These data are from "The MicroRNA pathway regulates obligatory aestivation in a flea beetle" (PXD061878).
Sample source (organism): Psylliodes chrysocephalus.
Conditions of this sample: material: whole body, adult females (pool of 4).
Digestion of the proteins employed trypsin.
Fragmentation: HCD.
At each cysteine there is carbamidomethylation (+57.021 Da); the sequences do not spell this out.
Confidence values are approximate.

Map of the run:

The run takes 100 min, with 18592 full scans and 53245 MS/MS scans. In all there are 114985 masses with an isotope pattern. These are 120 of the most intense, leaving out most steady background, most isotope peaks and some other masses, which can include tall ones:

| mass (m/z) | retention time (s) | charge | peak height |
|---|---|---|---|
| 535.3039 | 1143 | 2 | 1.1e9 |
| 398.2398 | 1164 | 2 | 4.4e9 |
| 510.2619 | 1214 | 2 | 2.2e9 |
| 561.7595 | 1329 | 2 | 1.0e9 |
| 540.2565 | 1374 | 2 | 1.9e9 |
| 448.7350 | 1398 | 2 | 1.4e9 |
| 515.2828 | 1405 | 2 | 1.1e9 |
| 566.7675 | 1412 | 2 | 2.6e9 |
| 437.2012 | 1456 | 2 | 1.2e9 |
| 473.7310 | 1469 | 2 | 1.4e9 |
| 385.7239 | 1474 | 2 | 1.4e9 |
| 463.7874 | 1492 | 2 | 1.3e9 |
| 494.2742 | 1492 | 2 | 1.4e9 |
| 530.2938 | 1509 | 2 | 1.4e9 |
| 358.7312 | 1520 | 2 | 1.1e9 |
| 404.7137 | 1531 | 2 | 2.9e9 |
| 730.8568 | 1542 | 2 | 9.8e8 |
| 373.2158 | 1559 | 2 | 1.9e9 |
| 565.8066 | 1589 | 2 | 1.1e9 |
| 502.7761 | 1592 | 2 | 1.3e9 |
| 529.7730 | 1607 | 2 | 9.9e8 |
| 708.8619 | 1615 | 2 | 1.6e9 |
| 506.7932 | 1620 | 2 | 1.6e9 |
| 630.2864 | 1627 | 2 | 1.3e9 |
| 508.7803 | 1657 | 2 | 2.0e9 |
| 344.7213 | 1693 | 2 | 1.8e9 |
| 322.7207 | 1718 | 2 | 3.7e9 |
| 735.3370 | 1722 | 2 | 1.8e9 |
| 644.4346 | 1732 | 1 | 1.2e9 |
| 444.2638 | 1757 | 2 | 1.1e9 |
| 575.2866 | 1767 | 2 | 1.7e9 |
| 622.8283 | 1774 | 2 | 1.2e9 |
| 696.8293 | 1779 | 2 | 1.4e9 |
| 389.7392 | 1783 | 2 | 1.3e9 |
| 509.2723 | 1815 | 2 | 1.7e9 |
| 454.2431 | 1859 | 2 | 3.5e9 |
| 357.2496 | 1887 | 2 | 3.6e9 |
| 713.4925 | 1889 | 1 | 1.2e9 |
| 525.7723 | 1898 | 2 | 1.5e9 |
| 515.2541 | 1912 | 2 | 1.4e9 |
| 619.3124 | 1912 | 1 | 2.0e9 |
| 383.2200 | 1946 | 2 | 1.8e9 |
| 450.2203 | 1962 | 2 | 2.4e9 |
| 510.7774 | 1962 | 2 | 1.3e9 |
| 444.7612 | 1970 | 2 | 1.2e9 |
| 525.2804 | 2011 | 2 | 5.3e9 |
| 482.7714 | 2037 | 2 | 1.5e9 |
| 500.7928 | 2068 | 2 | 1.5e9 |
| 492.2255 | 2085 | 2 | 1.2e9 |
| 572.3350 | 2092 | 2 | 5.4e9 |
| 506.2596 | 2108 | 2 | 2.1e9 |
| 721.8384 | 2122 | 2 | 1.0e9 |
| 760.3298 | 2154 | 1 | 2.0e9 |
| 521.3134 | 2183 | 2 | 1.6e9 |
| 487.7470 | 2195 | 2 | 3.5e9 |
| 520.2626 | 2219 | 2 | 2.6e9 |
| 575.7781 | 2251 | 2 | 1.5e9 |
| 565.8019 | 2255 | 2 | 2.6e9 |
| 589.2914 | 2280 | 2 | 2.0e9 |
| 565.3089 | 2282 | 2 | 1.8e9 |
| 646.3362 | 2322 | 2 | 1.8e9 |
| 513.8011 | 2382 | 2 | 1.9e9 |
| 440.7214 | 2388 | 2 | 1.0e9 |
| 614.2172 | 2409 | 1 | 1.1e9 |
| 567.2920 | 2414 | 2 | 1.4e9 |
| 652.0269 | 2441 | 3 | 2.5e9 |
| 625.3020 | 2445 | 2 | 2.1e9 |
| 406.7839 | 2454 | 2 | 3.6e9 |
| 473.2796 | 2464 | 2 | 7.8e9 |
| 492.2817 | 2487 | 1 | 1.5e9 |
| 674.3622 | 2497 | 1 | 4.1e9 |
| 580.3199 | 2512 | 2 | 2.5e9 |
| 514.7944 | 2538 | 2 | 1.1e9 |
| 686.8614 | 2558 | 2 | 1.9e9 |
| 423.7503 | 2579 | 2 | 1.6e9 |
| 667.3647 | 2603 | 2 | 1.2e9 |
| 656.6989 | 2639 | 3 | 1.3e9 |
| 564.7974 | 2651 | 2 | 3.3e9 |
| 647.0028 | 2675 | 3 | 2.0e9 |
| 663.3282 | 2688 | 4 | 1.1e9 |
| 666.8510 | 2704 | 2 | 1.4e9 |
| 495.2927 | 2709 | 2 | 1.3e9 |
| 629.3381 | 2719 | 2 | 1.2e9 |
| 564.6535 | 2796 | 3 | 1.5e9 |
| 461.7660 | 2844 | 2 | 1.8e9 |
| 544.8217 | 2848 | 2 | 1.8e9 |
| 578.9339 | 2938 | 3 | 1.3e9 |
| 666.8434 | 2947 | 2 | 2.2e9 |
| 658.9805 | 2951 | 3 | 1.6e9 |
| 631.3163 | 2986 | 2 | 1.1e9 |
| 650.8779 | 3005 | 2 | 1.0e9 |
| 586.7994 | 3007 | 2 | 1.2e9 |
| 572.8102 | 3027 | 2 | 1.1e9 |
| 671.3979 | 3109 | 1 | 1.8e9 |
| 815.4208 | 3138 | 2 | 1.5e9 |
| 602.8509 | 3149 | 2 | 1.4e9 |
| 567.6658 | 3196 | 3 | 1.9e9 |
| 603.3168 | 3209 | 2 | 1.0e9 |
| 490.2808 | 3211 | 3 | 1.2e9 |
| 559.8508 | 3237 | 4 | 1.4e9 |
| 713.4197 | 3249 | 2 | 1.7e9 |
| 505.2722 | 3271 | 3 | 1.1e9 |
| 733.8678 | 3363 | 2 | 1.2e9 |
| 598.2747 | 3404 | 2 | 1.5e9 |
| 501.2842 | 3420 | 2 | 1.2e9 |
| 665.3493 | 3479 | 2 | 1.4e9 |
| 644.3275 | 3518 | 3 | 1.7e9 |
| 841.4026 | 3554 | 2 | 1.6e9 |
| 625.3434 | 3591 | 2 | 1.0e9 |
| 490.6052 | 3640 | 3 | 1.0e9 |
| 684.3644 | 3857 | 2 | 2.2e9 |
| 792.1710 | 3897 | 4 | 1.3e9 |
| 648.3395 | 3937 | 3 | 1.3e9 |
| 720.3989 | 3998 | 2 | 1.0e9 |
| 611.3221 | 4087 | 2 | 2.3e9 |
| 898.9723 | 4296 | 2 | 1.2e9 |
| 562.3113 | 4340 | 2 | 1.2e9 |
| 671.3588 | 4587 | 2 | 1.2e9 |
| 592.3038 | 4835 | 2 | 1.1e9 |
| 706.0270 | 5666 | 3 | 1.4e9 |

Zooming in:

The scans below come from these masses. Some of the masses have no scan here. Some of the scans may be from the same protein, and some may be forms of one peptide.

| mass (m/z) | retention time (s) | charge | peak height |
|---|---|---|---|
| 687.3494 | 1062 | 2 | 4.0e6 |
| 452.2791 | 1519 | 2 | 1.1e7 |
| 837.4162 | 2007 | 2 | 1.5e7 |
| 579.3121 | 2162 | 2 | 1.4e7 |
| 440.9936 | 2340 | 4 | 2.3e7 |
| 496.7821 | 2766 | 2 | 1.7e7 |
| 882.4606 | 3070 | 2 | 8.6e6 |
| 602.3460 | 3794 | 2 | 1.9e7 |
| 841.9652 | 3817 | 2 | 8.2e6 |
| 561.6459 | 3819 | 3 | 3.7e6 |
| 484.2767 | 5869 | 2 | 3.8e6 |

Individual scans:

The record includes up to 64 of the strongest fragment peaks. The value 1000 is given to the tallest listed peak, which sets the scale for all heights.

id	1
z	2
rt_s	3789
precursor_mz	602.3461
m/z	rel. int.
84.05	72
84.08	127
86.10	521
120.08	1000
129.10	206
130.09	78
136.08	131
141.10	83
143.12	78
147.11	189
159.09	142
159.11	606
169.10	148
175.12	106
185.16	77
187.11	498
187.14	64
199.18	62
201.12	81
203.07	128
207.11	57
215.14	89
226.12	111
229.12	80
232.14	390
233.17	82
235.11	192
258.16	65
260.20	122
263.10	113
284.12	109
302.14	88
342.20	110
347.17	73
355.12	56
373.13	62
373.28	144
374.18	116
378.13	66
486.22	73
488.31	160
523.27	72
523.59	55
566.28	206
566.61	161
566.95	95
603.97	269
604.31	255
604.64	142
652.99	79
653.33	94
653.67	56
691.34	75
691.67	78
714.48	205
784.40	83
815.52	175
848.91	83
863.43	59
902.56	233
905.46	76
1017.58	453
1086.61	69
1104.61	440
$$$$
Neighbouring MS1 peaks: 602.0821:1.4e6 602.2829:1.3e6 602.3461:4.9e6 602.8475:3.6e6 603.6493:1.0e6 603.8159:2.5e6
Peak assignments: 147.11 y1 +K, 260.20 y2 +L, 373.28 y3 +L, 488.31 y4 +D, 714.48 y6 +II, 815.52 y7 +T, 902.56 y8 +S, 1017.58 y9 +D, 1104.61 y10 +S, 187.11 b2 +VS, 302.14 b3 +D, 129.10 y1-H2O, 130.09 y1-NH3, 1086.61 y10-H2O, 169.10 b2-H2O, 284.12 b3-H2O, 159.11 a2, 187.14 internal TI-CO, 201.12 internal ID-CO, 203.07 internal SD, 215.14 internal TI, 229.12 internal ID, 342.20 internal IID, 84.08 Imm-K-NH3, 86.10 Imm-L/I
Top hit: VSDSTIIDLLK, 0.99
Source protein: Adenylate kinase (PSYICH_LOCUS9111, A0A9P0CV21)

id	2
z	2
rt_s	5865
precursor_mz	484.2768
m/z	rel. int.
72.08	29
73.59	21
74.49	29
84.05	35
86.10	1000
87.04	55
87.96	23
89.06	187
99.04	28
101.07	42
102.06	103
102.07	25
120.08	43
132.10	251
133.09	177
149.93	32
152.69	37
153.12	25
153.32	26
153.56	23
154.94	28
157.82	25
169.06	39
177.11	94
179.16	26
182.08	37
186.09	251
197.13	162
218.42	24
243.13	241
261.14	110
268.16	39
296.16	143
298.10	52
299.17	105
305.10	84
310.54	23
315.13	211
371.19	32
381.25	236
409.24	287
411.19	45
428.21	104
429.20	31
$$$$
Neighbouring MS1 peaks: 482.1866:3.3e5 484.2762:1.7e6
Peak assignments: 132.10 y1 +L, 261.14 y2 +E, 296.16 b3 +(pyro)-QLA, 409.24 b4 +L, 243.13 y2-H2O, 371.19 y3-H2O, 428.21 y4-H2O, 429.20 y4-NH3, 84.05 a1, 197.13 a2, 268.16 a3, 381.25 a4, 186.09 internal GQ, 299.17 internal LGQ, 315.13 internal GQE, 86.10 Imm-L/I, 101.07 Imm-Q, 102.06 Imm-E
Top hit: (pyro)-QLALLGQEL, 0.95
Source protein: Protein sly1 homolog (PSYICH_LOCUS4762, A0A9P0CQA4)

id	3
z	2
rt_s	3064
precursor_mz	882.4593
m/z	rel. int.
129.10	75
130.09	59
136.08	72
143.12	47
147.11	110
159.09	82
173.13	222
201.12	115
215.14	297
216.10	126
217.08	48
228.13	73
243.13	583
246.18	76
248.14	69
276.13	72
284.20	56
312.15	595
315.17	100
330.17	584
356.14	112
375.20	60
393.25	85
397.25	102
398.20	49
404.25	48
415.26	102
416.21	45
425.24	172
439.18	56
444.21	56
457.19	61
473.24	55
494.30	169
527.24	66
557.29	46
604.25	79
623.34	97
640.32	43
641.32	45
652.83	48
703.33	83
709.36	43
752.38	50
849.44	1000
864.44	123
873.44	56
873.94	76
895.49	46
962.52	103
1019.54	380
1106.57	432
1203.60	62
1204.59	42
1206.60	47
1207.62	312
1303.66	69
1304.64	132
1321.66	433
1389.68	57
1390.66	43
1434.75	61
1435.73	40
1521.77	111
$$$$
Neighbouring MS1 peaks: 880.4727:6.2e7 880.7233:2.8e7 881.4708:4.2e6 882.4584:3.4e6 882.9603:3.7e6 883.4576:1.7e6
Peak assignments: 147.11 y1 +K, 246.18 y2 +V, 393.25 y3 +F, 494.30 y4 +T, 623.34 y5 +E, 752.38 y6 +E, 849.44 y7 +P, 962.52 y8 +L, 1019.54 y9 +G, 1106.57 y10 +S, 1207.62 y11 +T, 1321.66 y12 +N, 1434.75 y13 +I, 1521.77 y14 +S, 243.13 b2 +IE, 330.17 b3 +S, 557.29 b5 +IN, 129.10 y1-H2O, 130.09 y1-NH3, 1303.66 y12-H2O, 1304.64 y12-NH3, 652.83 y12-NH3^2, 709.36 y13-NH3^2, 312.15 b3-H2O, 425.24 b4-H2O, 640.32 b6-H2O, 641.32 b6-NH3, 215.14 a2, 873.94 parent-NH3^2, 173.13 internal SI-CO, 201.12 internal SI, 216.10 internal NT, 217.08 internal ES, 228.13 internal IN, 315.17 internal SIN, 356.14 internal PEE, 416.21 internal SINT, 444.21 internal ESIN, 703.33 internal PEETFV
Top hit: IESINTSGLPEETFVK, 0.99
Source protein: Adenylate kinase (PSYICH_LOCUS9111, A0A9P0CV21)

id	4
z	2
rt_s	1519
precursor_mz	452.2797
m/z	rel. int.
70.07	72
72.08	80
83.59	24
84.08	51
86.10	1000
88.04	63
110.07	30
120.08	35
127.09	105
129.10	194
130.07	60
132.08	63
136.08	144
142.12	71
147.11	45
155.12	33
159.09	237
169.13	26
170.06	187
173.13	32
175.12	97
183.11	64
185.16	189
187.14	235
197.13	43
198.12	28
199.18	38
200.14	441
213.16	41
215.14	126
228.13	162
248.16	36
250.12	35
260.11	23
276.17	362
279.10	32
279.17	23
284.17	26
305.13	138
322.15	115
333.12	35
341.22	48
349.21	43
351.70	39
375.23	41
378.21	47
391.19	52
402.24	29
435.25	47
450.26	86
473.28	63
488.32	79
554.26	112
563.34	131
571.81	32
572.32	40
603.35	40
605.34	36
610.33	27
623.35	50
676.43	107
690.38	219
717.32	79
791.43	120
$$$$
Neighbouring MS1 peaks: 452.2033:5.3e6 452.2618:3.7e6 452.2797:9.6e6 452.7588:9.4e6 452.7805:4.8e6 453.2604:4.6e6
Peak assignments: 147.11 y1 +K, 248.16 y2 +T, 349.21 y3 +T, 450.26 y4 +T, 563.34 y5 +I, 676.43 y6 +I, 228.13 b2 +NL, 341.22 b3 +I, 129.10 y1-H2O, 200.14 a2, 84.08 Imm-K-NH3, 86.10 Imm-L/I
Top hit: NLIITTTK, 0.99
Source protein: Adenylate kinase (PSYICH_LOCUS9111, A0A9P0CV21)

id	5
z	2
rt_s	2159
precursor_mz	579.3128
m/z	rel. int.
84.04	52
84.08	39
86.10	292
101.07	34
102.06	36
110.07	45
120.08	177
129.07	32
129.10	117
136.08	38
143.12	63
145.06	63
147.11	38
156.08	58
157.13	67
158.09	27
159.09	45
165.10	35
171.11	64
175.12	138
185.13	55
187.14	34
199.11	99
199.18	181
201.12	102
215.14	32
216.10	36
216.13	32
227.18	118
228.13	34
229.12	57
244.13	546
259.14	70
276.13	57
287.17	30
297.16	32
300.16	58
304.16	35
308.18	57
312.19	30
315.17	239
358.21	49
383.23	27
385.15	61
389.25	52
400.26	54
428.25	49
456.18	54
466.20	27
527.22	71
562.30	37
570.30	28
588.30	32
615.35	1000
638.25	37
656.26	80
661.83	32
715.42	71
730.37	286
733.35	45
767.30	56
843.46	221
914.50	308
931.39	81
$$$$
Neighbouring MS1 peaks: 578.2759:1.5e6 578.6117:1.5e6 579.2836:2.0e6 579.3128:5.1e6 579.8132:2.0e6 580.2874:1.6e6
Peak assignments: 175.12 y1 +R, 389.25 y3 +TL, 615.35 y5 +PE, 308.18 y5^2, 730.37 y6 +D, 843.46 y7 +L, 914.50 y8 +A, 145.06 b2 +SG, 244.13 b3 +V, 315.17 b4 +A, 428.25 b5 +L, 158.09 y1-NH3, 297.16 b4-H2O, 216.13 a3, 287.17 a4, 400.26 a5, 570.30 parent-H2O^2, 143.12 internal VA-CO, 157.13 internal AL-CO, 171.11 internal VA, 185.13 internal AL, 187.14 internal TL-CO, 201.12 internal LD-CO, 215.14 internal TL, 228.13 internal GVA, 229.12 internal LD, 300.16 internal ALD, 84.04 Imm-E-H2O, 86.10 Imm-L/I, 102.06 Imm-E
Top hit: SGVALDPETLR, 0.99
Source protein: Adenylate kinase (PSYICH_LOCUS9111, A0A9P0CV21)

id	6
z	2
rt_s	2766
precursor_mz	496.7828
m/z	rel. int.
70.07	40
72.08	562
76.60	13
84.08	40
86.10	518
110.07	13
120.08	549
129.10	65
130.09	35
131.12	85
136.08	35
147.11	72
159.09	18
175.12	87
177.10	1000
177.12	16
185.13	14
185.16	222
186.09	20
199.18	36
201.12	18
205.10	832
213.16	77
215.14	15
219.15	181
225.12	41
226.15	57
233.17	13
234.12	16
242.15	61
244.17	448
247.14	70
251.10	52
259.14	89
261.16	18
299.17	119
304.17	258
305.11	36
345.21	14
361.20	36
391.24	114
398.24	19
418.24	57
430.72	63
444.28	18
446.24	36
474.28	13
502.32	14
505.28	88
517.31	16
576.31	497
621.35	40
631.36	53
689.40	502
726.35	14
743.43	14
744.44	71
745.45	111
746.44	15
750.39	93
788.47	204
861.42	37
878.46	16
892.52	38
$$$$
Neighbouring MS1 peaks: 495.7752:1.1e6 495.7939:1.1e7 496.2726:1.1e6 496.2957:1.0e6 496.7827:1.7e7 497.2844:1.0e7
Peak assignments: 147.11 y1 +K, 244.17 y2 +P, 391.24 y3 +F, 505.28 y4 +N, 576.31 y5 +A, 689.40 y6 +I, 345.21 y6^2, 788.47 y7 +V, 205.10 b2 +GF, 304.17 b3 +V, 129.10 y1-H2O, 130.09 y1-NH3, 226.15 y2-H2O, 177.10 a2, 185.13 internal IA, 185.16 internal VI-CO, 186.09 internal AN, 213.16 internal VI, 219.15 internal FV-CO, 247.14 internal FV, 299.17 internal IAN, 398.24 internal VIAN, 446.24 internal IANF, 70.07 Imm-P, 72.08 Imm-V, 84.08 Imm-K-NH3, 86.10 Imm-L/I, 120.08 Imm-F
Top hit: GFVIANFPK, 0.99
Source protein: Adenylate kinase (PSYICH_LOCUS9111, A0A9P0CV21)

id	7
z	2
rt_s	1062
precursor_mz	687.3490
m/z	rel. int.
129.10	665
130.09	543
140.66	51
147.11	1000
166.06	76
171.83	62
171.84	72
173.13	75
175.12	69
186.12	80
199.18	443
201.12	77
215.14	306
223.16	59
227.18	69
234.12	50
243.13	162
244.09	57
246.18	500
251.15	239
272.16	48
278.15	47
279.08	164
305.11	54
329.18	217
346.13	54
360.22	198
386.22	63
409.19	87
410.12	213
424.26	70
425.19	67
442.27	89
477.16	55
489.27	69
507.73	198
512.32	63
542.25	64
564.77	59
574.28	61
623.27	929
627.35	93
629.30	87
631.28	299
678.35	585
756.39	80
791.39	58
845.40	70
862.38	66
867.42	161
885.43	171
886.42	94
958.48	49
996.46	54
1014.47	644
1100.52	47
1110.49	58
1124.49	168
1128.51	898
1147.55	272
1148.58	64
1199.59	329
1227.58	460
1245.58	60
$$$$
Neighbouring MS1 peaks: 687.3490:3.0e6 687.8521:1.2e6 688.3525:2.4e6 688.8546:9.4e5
Peak assignments: 147.11 y1 +K, 246.18 y2 +V, 360.22 y3 +N, 489.27 y4 +E, 862.38 y7 +DEE, 243.13 b2 +EI, 512.32 b4 +IR, 627.35 b5 +D, 756.39 b6 +E, 885.43 b7 +E, 1014.47 b8 +E, 1128.51 b9 +N, 564.77 b9^2, 1227.58 b10 +V, 129.10 y1-H2O, 130.09 y1-NH3, 867.42 b7-H2O, 996.46 b8-H2O, 1110.49 b9-H2O, 215.14 a2, 1100.52 a9, 1199.59 a10, 678.35 parent-H2O^2, 199.18 internal II-CO, 227.18 internal II, 244.09 internal EN
Top hit: EIIRDEEENVK, 0.99
Source protein: Adenylate kinase (PSYICH_LOCUS9111, A0A9P0CV21)

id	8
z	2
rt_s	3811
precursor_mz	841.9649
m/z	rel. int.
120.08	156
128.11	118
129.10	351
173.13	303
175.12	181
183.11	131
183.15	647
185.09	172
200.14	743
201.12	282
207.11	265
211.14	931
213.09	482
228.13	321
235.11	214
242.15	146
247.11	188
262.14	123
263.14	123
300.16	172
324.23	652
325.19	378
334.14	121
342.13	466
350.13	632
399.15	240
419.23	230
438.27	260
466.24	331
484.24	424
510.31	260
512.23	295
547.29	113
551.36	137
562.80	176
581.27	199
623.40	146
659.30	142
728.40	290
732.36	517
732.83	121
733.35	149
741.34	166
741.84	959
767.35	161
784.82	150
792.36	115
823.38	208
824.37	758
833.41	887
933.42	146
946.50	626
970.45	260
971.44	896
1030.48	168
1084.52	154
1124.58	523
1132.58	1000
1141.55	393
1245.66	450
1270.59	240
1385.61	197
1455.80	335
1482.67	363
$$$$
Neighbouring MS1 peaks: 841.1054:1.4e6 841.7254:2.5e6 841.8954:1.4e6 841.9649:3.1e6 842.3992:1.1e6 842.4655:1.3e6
Peak assignments: 419.23 y4, 547.29 y5 +Q, 732.36 y7 +GQ, 833.41 y8 +T, 946.50 y9 +I, 1132.58 y10 +W, 1245.66 y11 +I, 1455.80 y13 +PI, 728.40 y13^2, 228.13 b2 +NL, 325.19 b3 +P, 438.27 b4 +I, 551.36 b5 +I, 129.10 y1-H2O, 200.14 a2, 324.23 internal LPI, 510.31 internal PIIW
Top hit: NLPIIWITGQQNTGK, 0.99
Source protein: Adenylate kinase (PSYICH_LOCUS9111, A0A9P0CV21)

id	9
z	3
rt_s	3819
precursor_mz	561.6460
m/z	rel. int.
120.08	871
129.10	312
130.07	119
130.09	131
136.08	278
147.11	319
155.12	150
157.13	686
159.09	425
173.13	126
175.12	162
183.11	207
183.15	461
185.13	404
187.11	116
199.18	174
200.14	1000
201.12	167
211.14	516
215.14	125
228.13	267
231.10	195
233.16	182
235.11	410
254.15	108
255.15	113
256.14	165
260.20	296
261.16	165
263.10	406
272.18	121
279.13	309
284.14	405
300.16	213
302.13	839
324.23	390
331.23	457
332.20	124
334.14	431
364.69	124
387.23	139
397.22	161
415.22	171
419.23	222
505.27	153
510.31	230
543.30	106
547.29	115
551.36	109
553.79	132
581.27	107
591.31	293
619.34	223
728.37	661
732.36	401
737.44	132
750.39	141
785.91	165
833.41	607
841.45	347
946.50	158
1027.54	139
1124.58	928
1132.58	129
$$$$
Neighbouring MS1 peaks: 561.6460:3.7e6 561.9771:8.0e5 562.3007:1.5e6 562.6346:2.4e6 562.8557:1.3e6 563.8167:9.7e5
Same neutral mass as scan 8, in a different charge state and at about the same time. Recurring here: scan 8's b2, b5, y4, y5, y7, y8, y9 and y10.
Peak assignments: 147.11 y1 +K, 419.23 y4 +NTG, 547.29 y5 +Q, 732.36 y7 +GQ, 833.41 y8 +T, 946.50 y9 +I, 1132.58 y10 +W, 228.13 b2 +NL, 551.36 b5 +PII, 737.44 b6 +W, 129.10 y1-H2O, 130.09 y1-NH3, 187.11 y2-NH3, 200.14 a2, 324.23 internal LPI, 510.31 internal PIIW, 159.09 Imm-W
Top hit: NLPIIWITGQQNTGK, 0.99
Source protein: Adenylate kinase (PSYICH_LOCUS9111, A0A9P0CV21)
Probably mixed in: IADFLPWIHTTVRD/3 at m/z 561.97, with 185.13 b2, 300.16 b3, 591.31 y5, 841.45 y7, 1027.54 y8, 1124.58 y9

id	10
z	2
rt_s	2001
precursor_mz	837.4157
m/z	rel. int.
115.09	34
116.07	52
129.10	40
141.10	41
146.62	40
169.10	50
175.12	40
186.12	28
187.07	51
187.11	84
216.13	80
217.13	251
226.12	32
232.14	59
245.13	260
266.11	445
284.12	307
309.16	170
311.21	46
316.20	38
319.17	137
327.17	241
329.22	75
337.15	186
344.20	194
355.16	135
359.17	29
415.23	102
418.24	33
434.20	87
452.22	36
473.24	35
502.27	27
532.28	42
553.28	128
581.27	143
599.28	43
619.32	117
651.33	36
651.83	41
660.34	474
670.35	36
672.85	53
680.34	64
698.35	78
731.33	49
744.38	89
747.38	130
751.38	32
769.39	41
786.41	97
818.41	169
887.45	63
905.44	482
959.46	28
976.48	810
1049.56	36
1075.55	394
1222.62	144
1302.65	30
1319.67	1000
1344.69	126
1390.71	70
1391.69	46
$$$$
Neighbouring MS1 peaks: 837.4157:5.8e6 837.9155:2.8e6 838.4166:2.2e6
Peak assignments: no assignments
Top hit: none found

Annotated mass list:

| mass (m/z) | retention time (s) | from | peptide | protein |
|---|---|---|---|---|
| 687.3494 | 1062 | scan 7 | EIIRDEEENVK | Adenylate kinase (A0A9P0CV21) |
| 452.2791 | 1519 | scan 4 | NLIITTTK | Adenylate kinase (A0A9P0CV21) |
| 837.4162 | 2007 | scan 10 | unassigned | - |
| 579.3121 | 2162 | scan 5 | SGVALDPETLR | Adenylate kinase (A0A9P0CV21) |
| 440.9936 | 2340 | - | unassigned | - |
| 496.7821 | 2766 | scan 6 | GFVIANFPK | Adenylate kinase (A0A9P0CV21) |
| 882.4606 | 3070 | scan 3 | IESINTSGLPEETFVK | Adenylate kinase (A0A9P0CV21) |
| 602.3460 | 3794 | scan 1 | VSDSTIIDLLK | Adenylate kinase (A0A9P0CV21) |
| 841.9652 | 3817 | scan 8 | NLPIIWITGQQNTGK | Adenylate kinase (A0A9P0CV21) |
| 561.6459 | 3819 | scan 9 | NLPIIWITGQQNTGK | Adenylate kinase (A0A9P0CV21) |
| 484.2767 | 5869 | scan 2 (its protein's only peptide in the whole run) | (pyro)-QLALLGQEL | Protein sly1 homolog (A0A9P0CQA4) (rests on one peptide) |

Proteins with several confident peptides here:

- Scans 1, 3, 4, 5, 6, 7, 8 and 9: 7 peptides of Adenylate kinase (PSYICH_LOCUS9111, A0A9P0CV21). These scans cover residues 27-41, 87-97, 108-116, 152-162, 183-198, 247-254 and 326-336 of its 354 residues.